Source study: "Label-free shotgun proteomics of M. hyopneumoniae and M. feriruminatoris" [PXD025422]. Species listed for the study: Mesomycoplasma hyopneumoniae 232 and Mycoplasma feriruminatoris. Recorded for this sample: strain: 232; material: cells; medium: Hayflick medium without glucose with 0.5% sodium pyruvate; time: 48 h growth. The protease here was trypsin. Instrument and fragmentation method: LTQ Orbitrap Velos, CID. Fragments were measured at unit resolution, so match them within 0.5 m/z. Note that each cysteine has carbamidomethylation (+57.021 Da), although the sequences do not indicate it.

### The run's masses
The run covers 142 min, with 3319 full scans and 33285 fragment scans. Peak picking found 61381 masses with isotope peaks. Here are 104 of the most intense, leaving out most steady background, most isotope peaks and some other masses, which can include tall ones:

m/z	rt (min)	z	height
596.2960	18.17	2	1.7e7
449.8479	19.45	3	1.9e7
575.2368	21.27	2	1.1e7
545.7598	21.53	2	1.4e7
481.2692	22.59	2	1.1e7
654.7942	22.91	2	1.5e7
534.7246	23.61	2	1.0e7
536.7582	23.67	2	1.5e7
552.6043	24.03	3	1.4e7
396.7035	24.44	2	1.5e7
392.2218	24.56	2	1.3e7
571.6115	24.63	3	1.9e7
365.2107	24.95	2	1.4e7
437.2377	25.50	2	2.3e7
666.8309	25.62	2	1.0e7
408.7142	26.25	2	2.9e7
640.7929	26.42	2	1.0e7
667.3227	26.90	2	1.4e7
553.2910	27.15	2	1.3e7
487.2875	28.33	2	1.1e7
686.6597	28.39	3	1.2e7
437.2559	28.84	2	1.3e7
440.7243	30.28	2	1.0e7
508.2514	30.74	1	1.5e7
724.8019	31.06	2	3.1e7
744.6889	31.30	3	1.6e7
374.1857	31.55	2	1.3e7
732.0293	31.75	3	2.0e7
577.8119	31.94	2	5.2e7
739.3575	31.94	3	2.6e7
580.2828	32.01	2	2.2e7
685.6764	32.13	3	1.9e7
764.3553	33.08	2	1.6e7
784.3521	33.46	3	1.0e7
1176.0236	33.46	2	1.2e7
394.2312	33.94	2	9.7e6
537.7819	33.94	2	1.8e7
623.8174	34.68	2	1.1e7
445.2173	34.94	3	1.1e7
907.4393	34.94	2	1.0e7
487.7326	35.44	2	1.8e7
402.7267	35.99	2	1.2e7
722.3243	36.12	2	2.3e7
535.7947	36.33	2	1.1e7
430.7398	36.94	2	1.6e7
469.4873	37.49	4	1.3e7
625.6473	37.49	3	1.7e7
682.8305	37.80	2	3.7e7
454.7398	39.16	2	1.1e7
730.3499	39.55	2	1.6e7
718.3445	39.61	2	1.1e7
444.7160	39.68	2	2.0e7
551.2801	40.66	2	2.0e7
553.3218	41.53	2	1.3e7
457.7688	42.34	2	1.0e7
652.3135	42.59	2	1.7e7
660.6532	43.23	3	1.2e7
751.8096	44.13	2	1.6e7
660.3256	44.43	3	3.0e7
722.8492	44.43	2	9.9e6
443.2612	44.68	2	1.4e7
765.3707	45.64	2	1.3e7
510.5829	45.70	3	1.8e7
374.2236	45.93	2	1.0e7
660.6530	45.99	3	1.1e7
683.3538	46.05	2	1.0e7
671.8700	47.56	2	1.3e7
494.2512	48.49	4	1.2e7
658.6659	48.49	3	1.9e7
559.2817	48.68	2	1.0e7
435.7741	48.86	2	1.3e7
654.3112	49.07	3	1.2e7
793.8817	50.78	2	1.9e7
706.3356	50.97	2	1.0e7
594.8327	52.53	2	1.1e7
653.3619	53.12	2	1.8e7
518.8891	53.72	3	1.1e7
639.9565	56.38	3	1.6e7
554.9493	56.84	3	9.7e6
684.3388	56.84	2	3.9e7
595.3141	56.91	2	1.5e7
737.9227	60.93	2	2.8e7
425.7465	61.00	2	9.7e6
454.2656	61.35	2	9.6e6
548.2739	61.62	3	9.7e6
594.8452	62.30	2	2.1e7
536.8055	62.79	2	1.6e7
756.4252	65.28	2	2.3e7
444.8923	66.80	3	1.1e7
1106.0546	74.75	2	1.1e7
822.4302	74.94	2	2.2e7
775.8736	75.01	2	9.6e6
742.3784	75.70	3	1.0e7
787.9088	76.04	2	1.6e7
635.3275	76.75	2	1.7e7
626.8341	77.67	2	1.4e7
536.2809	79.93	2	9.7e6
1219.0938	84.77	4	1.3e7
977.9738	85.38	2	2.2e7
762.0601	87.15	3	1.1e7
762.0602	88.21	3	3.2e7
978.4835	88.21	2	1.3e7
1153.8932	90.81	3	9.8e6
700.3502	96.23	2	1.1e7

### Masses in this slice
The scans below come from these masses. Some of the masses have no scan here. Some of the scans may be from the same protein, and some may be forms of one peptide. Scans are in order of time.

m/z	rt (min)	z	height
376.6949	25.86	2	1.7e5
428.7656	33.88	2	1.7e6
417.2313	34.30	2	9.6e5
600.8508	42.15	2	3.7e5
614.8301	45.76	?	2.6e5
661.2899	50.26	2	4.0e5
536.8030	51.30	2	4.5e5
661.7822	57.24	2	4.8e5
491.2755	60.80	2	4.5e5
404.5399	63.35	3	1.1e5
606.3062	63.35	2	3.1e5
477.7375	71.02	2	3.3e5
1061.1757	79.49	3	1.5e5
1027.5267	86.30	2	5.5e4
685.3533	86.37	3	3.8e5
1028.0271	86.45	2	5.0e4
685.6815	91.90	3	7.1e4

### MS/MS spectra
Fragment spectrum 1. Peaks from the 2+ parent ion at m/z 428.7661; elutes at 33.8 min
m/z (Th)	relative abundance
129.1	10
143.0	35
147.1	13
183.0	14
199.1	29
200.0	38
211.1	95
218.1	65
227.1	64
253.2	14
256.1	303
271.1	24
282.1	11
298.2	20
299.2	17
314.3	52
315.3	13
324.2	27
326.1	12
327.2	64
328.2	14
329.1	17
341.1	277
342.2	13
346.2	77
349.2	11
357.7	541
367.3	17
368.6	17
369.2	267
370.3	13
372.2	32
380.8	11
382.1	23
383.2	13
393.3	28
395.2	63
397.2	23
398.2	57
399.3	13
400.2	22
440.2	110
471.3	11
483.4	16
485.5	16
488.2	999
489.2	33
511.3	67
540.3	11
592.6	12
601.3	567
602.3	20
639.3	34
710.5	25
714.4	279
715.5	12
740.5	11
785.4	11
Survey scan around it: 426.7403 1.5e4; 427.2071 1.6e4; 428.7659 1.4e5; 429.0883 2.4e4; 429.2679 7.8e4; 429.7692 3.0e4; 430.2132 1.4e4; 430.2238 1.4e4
ID: AALLAAQAK
Assignment confidence: 99%
From: Fructose-bisphosphate aldolase (fba, Q602D6, Mesomycoplasma hyopneumoniae)
Interpreted peaks: 143.0 -> b(2); 200.0 -> y(2)-H2O; 218.1 -> y(2); 256.1 -> b(3); 346.2 -> y(3); 357.7 -> y(7)^2; 369.2 -> b(4); 370.3 -> b(4) iso1; 393.3 -> y(8)^2; 400.2 -> y(4)-NH3; 440.2 -> b(5); 488.2 -> y(5); 489.2 -> y(5) iso1; 511.3 -> b(6); 601.3 -> y(6); 602.3 -> y(6) iso1; 639.3 -> b(7); 710.5 -> b(8); 714.4 -> y(7); 715.5 -> y(7) iso1

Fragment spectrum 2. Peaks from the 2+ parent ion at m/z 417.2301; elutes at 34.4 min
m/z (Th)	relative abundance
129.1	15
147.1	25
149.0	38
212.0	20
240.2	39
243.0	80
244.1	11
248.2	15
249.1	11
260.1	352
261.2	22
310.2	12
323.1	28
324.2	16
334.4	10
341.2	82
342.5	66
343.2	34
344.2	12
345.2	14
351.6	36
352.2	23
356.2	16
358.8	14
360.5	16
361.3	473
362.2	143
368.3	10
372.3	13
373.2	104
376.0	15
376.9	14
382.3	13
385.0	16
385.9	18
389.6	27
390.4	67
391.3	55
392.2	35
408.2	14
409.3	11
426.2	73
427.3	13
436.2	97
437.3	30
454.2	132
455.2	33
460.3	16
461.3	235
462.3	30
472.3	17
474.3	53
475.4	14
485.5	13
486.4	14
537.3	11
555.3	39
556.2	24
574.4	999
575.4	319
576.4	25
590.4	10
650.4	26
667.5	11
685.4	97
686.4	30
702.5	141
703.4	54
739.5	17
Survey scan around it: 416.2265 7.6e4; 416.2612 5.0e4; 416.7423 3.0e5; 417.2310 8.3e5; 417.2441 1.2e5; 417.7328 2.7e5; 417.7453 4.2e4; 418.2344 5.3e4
ID: MQLVNTK
Assignment confidence: 95%
From: Fructose-bisphosphate aldolase (fba, Q602D6, Mesomycoplasma hyopneumoniae)
Interpreted peaks: 147.1 -> y(1); 243.0 -> b(2)-NH3; 260.1 -> b(2); 362.2 -> y(3); 373.2 -> b(3); 454.2 -> b(4)-H2O; 461.3 -> y(4); 462.3 -> y(4) iso1; 574.4 -> y(5); 575.4 -> y(5) iso1; 685.4 -> y(6)-NH3; 686.4 -> y(6)-NH3 iso1; 702.5 -> y(6); 703.4 -> y(6) iso1

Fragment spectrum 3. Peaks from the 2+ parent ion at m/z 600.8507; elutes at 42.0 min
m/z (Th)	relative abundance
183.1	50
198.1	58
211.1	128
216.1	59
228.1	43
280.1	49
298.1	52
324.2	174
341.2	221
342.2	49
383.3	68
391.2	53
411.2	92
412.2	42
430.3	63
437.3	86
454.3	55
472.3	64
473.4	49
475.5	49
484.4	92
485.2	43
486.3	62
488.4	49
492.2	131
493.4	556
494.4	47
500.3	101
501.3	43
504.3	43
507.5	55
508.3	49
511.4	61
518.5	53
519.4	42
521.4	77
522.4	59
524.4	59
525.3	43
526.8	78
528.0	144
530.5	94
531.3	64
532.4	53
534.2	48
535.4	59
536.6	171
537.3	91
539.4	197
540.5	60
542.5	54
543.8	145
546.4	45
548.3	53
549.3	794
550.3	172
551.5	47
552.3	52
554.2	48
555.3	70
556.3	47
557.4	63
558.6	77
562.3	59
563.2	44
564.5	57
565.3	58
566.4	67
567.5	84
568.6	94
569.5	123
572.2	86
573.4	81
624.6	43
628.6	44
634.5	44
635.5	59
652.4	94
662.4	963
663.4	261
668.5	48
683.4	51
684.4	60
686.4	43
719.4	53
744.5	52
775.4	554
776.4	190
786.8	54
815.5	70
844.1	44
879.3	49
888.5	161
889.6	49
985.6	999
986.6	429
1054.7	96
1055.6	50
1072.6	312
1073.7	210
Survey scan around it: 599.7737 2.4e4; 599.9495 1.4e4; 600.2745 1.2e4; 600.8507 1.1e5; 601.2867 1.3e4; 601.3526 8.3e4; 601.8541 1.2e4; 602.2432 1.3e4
ID: KSPLIIGTSER
Assignment confidence: 99%
From: Fructose-bisphosphate aldolase (fba, Q602D6, Mesomycoplasma hyopneumoniae)
Interpreted peaks: 198.1 -> b(2)-H2O; 216.1 -> b(2); 391.2 -> y(3); 484.4 -> y(9)-H2O^2; 492.2 -> y(4); 493.4 -> y(9)^2; 521.4 -> b(5)-H2O; 528.0 -> y(10)-H2O^2; 539.4 -> b(5); 540.5 -> b(5) iso1; 549.3 -> y(5); 550.3 -> y(5) iso1; 634.5 -> b(6)-H2O; 635.5 -> b(6)-NH3; 652.4 -> b(6); 662.4 -> y(6); 663.4 -> y(6) iso1; 775.4 -> y(7); 776.4 -> y(7) iso1; 888.5 -> y(8); 889.6 -> y(8) iso1; 985.6 -> y(9); 986.6 -> y(9) iso1; 1054.7 -> y(10)-H2O; 1072.6 -> y(10); 1073.7 -> y(10) iso1

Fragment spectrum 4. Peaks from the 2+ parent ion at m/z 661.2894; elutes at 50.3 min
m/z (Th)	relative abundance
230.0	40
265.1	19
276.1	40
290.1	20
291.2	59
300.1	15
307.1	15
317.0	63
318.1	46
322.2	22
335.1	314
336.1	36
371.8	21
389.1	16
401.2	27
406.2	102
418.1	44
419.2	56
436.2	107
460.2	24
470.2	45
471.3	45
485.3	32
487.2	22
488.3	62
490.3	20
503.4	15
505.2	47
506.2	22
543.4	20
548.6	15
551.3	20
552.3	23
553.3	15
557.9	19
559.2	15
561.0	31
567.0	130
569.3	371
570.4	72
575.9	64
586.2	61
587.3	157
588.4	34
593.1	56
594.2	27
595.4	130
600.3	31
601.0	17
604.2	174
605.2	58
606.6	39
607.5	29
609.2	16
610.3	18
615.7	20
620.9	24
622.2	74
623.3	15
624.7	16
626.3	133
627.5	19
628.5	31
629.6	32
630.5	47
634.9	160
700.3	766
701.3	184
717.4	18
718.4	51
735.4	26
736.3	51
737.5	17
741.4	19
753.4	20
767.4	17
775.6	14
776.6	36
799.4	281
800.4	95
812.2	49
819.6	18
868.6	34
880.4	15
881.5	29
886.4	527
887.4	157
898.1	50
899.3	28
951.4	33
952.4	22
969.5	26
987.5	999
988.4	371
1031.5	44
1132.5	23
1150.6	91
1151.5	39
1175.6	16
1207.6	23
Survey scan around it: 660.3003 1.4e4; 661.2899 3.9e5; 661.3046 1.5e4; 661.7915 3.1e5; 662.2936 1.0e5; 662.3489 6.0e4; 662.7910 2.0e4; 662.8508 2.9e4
ID: NGYTSVMYDGSK
Assignment confidence: 99%
From: Fructose-bisphosphate aldolase (fba, Q602D6, Mesomycoplasma hyopneumoniae)
Interpreted peaks: 291.2 -> y(3); 317.0 -> b(3)-H2O; 335.1 -> b(3); 406.2 -> y(4); 418.1 -> b(4)-H2O; 419.2 -> b(4)-NH3; 436.2 -> b(4); 505.2 -> b(5)-H2O; 552.3 -> y(5)-NH3; 567.0 -> y(10)-H2O^2; 569.3 -> y(5); 570.4 -> y(5) iso1; 595.4 -> y(11)-H2O^2; 604.2 -> y(11)^2 or b(6)-H2O; 700.3 -> y(6); 701.3 -> y(6) iso1; 736.3 -> b(7)-NH3; 753.4 -> b(7); 799.4 -> y(7); 800.4 -> y(7) iso1; 886.4 -> y(8); 887.4 -> y(8) iso1; 969.5 -> y(9)-H2O; 987.5 -> y(9); 988.4 -> y(9) iso1; 1031.5 -> b(9); 1132.5 -> y(10)-H2O; 1150.6 -> y(10); 1151.5 -> y(10) iso1; 1207.6 -> y(11)

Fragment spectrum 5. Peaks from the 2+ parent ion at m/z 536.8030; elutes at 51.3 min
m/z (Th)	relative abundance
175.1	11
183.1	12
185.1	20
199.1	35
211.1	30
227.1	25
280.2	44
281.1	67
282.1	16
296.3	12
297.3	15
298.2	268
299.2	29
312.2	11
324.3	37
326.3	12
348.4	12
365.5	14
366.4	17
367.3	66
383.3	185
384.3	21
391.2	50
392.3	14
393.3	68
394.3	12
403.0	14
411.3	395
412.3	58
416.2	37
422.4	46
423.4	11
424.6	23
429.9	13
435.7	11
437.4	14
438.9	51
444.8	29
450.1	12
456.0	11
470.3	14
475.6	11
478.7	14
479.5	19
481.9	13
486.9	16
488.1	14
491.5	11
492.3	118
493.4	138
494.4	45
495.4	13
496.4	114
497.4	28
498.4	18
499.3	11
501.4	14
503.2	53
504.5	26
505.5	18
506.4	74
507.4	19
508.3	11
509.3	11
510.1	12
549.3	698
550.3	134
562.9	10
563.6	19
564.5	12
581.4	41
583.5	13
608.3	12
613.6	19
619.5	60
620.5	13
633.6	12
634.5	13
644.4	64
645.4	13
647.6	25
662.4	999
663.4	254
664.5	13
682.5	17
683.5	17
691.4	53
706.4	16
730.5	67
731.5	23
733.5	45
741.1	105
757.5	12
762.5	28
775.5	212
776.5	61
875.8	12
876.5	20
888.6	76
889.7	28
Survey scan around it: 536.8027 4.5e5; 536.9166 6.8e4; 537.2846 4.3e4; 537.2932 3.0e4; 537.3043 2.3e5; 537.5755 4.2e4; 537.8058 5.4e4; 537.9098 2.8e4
Against scan 3, this peptide measures about 128.10 Da lighter. Shared peaks include that scan's y(3), y(4), y(5), y(6), y(7), y(8) and y(9)^2. Shifted by that mass: that scan's b(5) to 411.3 (b(4) here).
ID: SPLIIGTSER
Assignment confidence: 99%
From: Fructose-bisphosphate aldolase (fba, Q602D6, Mesomycoplasma hyopneumoniae)
Interpreted peaks: 280.2 -> b(3)-H2O; 298.2 -> b(3); 383.3 -> a(4); 391.2 -> y(3); 392.3 -> y(3) iso1; 393.3 -> b(4)-H2O; 394.3 -> b(4)-H2O iso1; 411.3 -> b(4); 412.3 -> b(4) iso1; 444.8 -> y(8)^2; 492.3 -> y(4); 493.4 -> y(9)^2; 496.4 -> a(5); 506.4 -> b(5)-H2O; 507.4 -> b(5)-H2O iso1; 549.3 -> y(5); 550.3 -> y(5) iso1; 581.4 -> b(6); 644.4 -> y(6)-H2O; 645.4 -> y(6)-H2O iso1; 662.4 -> y(6); 663.4 -> y(6) iso1; 775.5 -> y(7); 776.5 -> y(7) iso1; 888.6 -> y(8); 889.7 -> y(8) iso1

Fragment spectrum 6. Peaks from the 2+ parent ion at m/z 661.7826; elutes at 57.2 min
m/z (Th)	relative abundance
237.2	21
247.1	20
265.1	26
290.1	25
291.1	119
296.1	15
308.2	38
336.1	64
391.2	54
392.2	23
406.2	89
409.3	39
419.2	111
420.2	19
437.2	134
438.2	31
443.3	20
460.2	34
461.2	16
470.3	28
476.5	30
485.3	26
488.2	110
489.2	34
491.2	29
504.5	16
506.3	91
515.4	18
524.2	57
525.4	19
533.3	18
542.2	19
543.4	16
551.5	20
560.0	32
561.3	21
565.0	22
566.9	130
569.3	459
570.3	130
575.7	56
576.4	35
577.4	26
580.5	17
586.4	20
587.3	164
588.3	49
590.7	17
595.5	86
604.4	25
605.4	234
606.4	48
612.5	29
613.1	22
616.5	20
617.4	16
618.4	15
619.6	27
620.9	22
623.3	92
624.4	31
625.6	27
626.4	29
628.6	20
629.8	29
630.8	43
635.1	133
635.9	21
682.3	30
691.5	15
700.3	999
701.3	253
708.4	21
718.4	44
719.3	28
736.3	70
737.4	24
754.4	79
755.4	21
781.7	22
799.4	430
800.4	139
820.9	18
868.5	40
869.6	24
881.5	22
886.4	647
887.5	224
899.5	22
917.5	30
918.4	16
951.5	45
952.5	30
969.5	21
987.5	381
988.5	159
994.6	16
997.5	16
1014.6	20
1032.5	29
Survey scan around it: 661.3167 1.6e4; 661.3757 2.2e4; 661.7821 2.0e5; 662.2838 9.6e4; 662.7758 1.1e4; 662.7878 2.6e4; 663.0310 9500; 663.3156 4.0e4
Against scan 4, this peptide measures about 0.99 Da heavier. Recurring here: that scan's y(3), y(4), y(5), y(6), y(7), y(8) and y(9).
ID: N[Deamidated]GYTSVMYDGSK
Assignment confidence: 99%
From: Fructose-bisphosphate aldolase (fba, Q602D6, Mesomycoplasma hyopneumoniae)
Interpreted peaks: 291.1 -> y(3); 308.2 -> a(3); 336.1 -> b(3); 406.2 -> y(4); 419.2 -> b(4)-H2O; 437.2 -> b(4); 438.2 -> b(4) iso1; 506.3 -> b(5)-H2O; 524.2 -> b(5); 525.4 -> b(5) iso1; 566.9 -> y(10)-H2O^2; 569.3 -> y(5); 570.3 -> y(5) iso1; 595.5 -> y(11)-H2O^2; 605.4 -> b(6)-H2O; 606.4 -> b(6)-H2O iso1; 623.3 -> b(6); 624.4 -> b(6) iso1; 682.3 -> y(6)-H2O; 700.3 -> y(6); 701.3 -> y(6) iso1; 736.3 -> b(7)-H2O; 737.4 -> b(7)-H2O iso1; 754.4 -> b(7); 755.4 -> b(7) iso1; 799.4 -> y(7); 800.4 -> y(7) iso1; 868.5 -> y(8)-H2O; 869.6 -> y(8)-H2O iso1; 886.4 -> y(8); 887.5 -> y(8) iso1; 917.5 -> b(8); 918.4 -> b(8) iso1; 969.5 -> y(9)-H2O; 987.5 -> y(9); 988.5 -> y(9) iso1; 1032.5 -> b(9)

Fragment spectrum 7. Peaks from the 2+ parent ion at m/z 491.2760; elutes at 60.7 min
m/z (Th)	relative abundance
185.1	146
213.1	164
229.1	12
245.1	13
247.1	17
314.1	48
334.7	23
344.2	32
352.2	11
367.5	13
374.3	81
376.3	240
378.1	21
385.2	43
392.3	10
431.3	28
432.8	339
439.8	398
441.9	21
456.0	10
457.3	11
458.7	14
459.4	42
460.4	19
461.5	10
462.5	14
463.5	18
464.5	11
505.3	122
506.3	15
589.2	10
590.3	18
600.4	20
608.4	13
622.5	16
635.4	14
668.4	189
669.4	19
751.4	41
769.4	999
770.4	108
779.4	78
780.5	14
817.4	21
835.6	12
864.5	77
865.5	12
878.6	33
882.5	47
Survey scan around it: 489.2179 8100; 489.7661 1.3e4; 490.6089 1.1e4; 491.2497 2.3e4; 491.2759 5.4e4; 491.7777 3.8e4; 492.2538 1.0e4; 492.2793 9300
ID: VLTYMGGLK
Assignment confidence: 99%
From: Fructose-bisphosphate aldolase (fba, Q602D6, Mesomycoplasma hyopneumoniae)
Interpreted peaks: 185.1 -> a(2); 213.1 -> b(2); 314.1 -> b(3); 334.7 -> y(6)^2; 374.3 -> y(4); 376.3 -> y(7)-H2O^2; 385.2 -> y(7)^2; 432.8 -> y(8)-H2O^2; 441.9 -> y(8)^2; 459.4 -> b(4)-H2O; 505.3 -> y(5); 506.3 -> y(5) iso1; 668.4 -> y(6); 669.4 -> y(6) iso1; 751.4 -> y(7)-H2O; 769.4 -> y(7); 770.4 -> y(7) iso1; 817.4 -> b(8)-H2O; 864.5 -> y(8)-H2O; 882.5 -> y(8)

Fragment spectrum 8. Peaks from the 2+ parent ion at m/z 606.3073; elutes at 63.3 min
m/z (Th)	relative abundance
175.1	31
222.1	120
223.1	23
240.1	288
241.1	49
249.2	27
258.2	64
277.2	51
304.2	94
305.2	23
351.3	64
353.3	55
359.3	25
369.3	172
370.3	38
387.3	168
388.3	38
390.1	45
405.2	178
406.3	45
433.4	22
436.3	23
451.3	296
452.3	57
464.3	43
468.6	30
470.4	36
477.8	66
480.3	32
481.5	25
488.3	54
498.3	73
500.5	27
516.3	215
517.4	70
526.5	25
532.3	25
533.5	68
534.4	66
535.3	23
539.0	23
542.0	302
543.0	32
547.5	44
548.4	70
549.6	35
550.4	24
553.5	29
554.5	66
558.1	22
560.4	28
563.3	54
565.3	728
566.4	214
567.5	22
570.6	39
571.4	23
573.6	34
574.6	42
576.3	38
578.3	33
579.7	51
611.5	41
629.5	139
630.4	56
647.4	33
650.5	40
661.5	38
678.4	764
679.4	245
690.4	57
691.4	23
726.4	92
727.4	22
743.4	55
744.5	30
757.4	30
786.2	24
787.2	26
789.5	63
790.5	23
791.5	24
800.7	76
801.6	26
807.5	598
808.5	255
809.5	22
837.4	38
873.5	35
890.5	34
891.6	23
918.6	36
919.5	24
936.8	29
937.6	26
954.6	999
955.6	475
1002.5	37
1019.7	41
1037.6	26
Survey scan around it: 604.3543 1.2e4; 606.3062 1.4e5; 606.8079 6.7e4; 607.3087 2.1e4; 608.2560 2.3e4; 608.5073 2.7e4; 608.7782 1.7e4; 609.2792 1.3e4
ID: EKFELNFER
Assignment confidence: 99%
From: Fructose-bisphosphate aldolase (fba, Q602D6, Mesomycoplasma hyopneumoniae)
Interpreted peaks: 175.1 -> y(1); 240.1 -> b(2)-H2O; 258.2 -> b(2); 304.2 -> y(2); 387.3 -> b(3)-H2O; 405.2 -> b(3); 406.3 -> b(3) iso1; 451.3 -> y(3); 452.3 -> y(3) iso1; 516.3 -> b(4)-H2O; 517.4 -> b(4)-H2O iso1; 542.0 -> y(8)^2; 565.3 -> y(4); 566.4 -> y(4) iso1; 629.5 -> b(5)-H2O; 647.4 -> b(5); 678.4 -> y(5); 679.4 -> y(5) iso1; 743.4 -> b(6)-H2O; 744.5 -> b(6)-H2O iso1; 807.5 -> y(6); 808.5 -> y(6) iso1; 890.5 -> b(7)-H2O; 891.6 -> b(7)-H2O iso1; 954.6 -> y(7); 955.6 -> y(7) iso1; 1037.6 -> b(8)

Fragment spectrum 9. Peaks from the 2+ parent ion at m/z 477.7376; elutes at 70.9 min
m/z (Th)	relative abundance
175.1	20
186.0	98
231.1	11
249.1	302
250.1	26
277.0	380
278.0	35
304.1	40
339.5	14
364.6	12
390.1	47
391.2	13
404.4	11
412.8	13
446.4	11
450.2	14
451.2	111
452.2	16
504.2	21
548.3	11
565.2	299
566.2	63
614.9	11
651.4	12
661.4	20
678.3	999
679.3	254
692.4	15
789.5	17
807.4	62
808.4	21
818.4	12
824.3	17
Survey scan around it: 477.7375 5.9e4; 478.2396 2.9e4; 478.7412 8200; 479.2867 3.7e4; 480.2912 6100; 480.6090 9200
Relative to scan 8, the neutral mass is about 257.14 Da lighter. Shared peaks include scan 8's y(1), y(2), y(3), y(4), y(5) and y(6). Shifted by that mass: scan 8's b(5) to 390.1 (b(3) here).
ID: FELNFER
Assignment confidence: 99%
From: Fructose-bisphosphate aldolase (fba, Q602D6, Mesomycoplasma hyopneumoniae)
Interpreted peaks: 175.1 -> y(1); 249.1 -> a(2); 277.0 -> b(2); 304.1 -> y(2); 390.1 -> b(3); 391.2 -> b(3) iso1; 451.2 -> y(3); 452.2 -> y(3) iso1; 504.2 -> b(4); 565.2 -> y(4); 566.2 -> y(4) iso1; 661.4 -> y(5)-NH3; 678.3 -> y(5); 679.3 -> y(5) iso1; 807.4 -> y(6); 808.4 -> y(6) iso1

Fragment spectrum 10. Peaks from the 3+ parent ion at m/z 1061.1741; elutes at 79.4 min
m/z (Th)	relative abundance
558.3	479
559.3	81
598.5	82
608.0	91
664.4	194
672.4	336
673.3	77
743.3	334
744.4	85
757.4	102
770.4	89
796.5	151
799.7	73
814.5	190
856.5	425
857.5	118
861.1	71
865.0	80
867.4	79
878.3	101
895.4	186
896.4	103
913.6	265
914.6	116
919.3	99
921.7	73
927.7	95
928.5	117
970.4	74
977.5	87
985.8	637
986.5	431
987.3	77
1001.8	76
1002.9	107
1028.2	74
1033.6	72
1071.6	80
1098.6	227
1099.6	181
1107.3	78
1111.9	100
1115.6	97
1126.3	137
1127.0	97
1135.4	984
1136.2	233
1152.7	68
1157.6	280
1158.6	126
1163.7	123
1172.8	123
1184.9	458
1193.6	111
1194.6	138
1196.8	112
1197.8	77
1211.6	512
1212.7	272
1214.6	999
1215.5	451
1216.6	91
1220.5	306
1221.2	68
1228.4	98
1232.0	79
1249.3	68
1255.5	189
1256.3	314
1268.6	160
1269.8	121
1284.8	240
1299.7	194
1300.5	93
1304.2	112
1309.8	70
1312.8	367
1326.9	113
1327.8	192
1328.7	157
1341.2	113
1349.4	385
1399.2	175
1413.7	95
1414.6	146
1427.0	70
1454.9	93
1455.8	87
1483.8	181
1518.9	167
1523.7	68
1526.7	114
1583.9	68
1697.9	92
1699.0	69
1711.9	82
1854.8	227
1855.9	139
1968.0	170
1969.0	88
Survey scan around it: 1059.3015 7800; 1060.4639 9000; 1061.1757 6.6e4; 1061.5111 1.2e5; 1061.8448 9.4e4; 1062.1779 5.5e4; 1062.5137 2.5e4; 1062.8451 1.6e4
ID: VNATVEAEVGQIGGEEDGVIGNGEIADPENAK
Assignment confidence: 99%
From: Fructose-bisphosphate aldolase (fba, Q602D6, Mesomycoplasma hyopneumoniae) (or a close relative)
Interpreted peaks: 558.3 -> y(5); 559.3 -> y(5) iso1; 608.0 -> y(12)^2; 664.4 -> y(13)^2; 796.5 -> b(8)-H2O; 814.5 -> b(8); 857.5 -> y(8); 878.3 -> b(18)^2; 913.6 -> b(9); 914.6 -> b(9) iso1; 970.4 -> b(10); 985.8 -> y(20)^2; 986.5 -> y(9); 1033.6 -> y(21)-H2O^2; 1098.6 -> b(11); 1099.6 -> b(11) iso1; 1126.3 -> y(23)-H2O^2; 1135.4 -> y(23)^2; 1157.6 -> y(11); 1158.6 -> y(11) iso1; 1184.9 -> y(24)^2; 1193.6 -> b(12)-H2O; 1194.6 -> b(12)-NH3; 1211.6 -> b(12); 1212.7 -> b(12) iso1; 1214.6 -> y(12); 1215.5 -> y(12) iso1; 1249.3 -> y(25)^2; 1268.6 -> b(13); 1269.8 -> b(13) iso1; 1284.8 -> y(26)^2; 1309.8 -> y(13)-H2O; 1312.8 -> b(27)^2; 1327.8 -> y(13); 1328.7 -> y(13) iso1; 1349.4 -> y(27)^2; 1454.9 -> b(15); 1455.8 -> b(15) iso1; 1483.8 -> y(15); 1583.9 -> b(16); 1854.8 -> b(19); 1855.9 -> b(19) iso1; 1968.0 -> b(20); 1969.0 -> b(20) iso1

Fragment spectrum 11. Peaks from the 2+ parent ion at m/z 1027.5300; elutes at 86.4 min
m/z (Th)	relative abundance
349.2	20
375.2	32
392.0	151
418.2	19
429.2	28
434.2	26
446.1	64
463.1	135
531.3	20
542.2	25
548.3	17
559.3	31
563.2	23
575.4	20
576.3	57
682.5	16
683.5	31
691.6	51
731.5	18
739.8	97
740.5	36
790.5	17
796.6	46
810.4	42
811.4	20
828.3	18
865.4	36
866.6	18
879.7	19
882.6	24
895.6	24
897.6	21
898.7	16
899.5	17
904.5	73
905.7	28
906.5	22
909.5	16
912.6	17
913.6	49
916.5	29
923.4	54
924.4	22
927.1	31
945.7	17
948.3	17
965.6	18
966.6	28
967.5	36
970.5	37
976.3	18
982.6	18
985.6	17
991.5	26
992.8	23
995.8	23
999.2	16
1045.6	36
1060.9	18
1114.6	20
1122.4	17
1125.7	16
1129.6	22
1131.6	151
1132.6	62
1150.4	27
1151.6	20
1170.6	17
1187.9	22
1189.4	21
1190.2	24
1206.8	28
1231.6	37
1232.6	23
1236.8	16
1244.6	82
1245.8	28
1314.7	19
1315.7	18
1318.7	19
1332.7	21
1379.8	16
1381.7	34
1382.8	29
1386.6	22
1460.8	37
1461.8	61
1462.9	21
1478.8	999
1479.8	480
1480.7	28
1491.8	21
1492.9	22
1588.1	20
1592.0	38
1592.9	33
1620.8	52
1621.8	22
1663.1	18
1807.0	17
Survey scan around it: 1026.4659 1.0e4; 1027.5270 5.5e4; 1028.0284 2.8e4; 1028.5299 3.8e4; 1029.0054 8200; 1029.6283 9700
ID: NNYAIPHININNLEWTK
Assignment confidence: 99%
From: Fructose-bisphosphate aldolase (fba, Q602D6, Mesomycoplasma hyopneumoniae)
Interpreted peaks: 375.2 -> b(3)-NH3; 392.0 -> b(3); 434.2 -> y(3); 446.1 -> b(4)-NH3; 463.1 -> b(4); 559.3 -> b(5)-NH3; 563.2 -> y(4); 576.3 -> b(5); 739.8 -> y(12)^2; 796.6 -> y(13)^2; 810.4 -> b(7); 811.4 -> b(7) iso1; 904.5 -> y(7); 905.7 -> y(7) iso1; 913.6 -> y(15)^2; 923.4 -> b(8); 924.4 -> b(8) iso1; 970.5 -> y(16)^2; 1114.6 -> y(9)-NH3; 1131.6 -> y(9); 1244.6 -> y(10); 1245.8 -> y(10) iso1; 1381.7 -> y(11); 1382.8 -> y(11) iso1; 1460.8 -> y(12)-H2O; 1478.8 -> y(12); 1479.8 -> y(12) iso1; 1491.8 -> b(13); 1492.9 -> b(13) iso1; 1592.0 -> y(13); 1592.9 -> y(13) iso1; 1620.8 -> b(14); 1621.8 -> b(14) iso1

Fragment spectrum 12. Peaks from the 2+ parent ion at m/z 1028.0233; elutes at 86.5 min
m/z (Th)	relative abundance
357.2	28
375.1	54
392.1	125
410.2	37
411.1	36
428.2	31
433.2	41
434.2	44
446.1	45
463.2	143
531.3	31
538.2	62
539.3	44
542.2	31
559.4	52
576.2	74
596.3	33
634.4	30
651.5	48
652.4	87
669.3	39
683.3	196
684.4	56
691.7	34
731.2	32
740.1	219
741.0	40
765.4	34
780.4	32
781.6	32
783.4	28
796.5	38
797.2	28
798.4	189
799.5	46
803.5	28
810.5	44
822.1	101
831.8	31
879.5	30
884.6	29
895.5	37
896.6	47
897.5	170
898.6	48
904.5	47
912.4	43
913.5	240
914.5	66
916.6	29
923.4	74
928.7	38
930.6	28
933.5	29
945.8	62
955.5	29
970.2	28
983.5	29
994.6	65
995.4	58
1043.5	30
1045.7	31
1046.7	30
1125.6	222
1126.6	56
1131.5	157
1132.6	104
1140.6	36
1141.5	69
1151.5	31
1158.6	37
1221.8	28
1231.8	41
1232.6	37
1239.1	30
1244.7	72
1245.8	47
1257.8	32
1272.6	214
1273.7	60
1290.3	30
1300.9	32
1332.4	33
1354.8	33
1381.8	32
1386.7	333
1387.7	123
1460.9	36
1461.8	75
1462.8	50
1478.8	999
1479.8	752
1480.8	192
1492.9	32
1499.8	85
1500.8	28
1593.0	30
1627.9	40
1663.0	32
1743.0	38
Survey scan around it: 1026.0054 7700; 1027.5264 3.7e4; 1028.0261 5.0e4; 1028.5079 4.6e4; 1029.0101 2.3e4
ID: NNYAIPHININNLEWTK as its M+1 isotope
Assignment confidence: 90%
From: Fructose-bisphosphate aldolase (fba, Q602D6, Mesomycoplasma hyopneumoniae)
Interpreted peaks: 375.1 -> b(3)-NH3; 392.1 -> b(3); 434.2 -> y(3); 446.1 -> b(4)-NH3; 463.2 -> b(4); 559.4 -> b(5)-NH3; 576.2 -> b(5); 740.1 -> y(12)^2; 913.5 -> y(15)^2; 923.4 -> b(8); 1131.5 -> y(9); 1244.7 -> y(10); 1245.8 -> y(10) iso1; 1381.8 -> y(11); 1478.8 -> y(12); 1479.8 -> y(12) iso1

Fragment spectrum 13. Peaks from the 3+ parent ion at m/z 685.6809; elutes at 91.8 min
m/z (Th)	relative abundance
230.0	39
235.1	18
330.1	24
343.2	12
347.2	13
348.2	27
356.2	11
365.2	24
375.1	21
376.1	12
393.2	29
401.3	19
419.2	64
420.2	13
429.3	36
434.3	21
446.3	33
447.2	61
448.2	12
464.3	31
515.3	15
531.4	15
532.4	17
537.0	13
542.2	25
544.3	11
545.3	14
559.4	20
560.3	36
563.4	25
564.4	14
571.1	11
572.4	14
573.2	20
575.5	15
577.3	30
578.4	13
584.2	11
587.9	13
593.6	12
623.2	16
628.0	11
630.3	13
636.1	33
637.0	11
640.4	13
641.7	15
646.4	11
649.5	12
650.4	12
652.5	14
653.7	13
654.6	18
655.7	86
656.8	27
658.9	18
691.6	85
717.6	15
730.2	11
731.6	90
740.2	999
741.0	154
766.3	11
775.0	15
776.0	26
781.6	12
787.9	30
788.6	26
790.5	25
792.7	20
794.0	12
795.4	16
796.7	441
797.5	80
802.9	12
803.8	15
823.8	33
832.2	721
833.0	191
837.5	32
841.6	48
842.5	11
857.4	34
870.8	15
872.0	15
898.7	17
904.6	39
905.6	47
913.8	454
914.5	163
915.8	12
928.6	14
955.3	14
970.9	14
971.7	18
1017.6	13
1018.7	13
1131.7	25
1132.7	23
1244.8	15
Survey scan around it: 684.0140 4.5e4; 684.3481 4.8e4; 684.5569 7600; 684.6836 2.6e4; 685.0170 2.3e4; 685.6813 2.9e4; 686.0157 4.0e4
Against scan 11, the neutral mass is about 0.98 Da heavier. The peaks in common include that scan's y(3), y(4), y(9), y(12)^2, y(13)^2 and y(15)^2.
ID: NN[Deamidated]YAIPHININNLEWTK
Assignment confidence: 85%
Could also be: N[Deamidated]NYAIPHININNLEWTK (confidence 15%)
From: Fructose-bisphosphate aldolase (fba, Q602D6, Mesomycoplasma hyopneumoniae)
Interpreted peaks, assuming the first: 230.0 -> b(2); 365.2 -> a(3); 375.1 -> b(3)-H2O; 393.2 -> b(3); 434.3 -> y(3); 446.3 -> b(4)-H2O; 447.2 -> b(4)-NH3; 448.2 -> b(4)-NH3 iso1; 464.3 -> b(4); 559.4 -> b(5)-H2O; 560.3 -> b(5)-NH3; 563.4 -> y(4); 577.3 -> b(5); 578.4 -> b(5) iso1; 691.6 -> y(11)^2; 740.2 -> y(12)^2; 790.5 -> y(6); 796.7 -> y(13)^2; 832.2 -> y(14)^2; 913.8 -> y(15)^2; 1131.7 -> y(9)

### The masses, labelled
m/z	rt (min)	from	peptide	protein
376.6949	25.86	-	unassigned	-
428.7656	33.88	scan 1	AALLAAQAK	fba
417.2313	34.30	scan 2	MQLVNTK	fba
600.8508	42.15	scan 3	KSPLIIGTSER	fba
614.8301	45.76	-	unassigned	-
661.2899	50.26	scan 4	NGYTSVMYDGSK	fba
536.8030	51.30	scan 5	SPLIIGTSER	fba
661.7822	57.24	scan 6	N[Deamidated]GYTSVMYDGSK	fba
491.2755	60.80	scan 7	VLTYMGGLK	fba
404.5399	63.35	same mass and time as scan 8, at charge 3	EKFELNFER	fba
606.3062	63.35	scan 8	EKFELNFER	fba
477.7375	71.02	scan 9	FELNFER	fba
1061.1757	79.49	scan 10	VNATVEAEVGQIGGEEDGVIGNGEIADPENAK	fba (or a close relative)
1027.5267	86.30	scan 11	NNYAIPHININNLEWTK	fba
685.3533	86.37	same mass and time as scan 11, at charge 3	NNYAIPHININNLEWTK	fba
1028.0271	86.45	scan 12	NNYAIPHININNLEWTK as its M+1 isotope	fba
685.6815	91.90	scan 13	NN[Deamidated]YAIPHININNLEWTK (site uncertain)	fba

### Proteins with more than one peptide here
- Scans 1, 2, 3, 4, 5, 6, 7, 8, 9, 10, 11, 12 and 13: 10 peptides of Fructose-bisphosphate aldolase (fba, Q602D6, Mesomycoplasma hyopneumoniae). These scans cover residues 1-7, 16-61, 98-118 and 129-160 of its 287 residues. 1 of the peptides could also come from a close relative.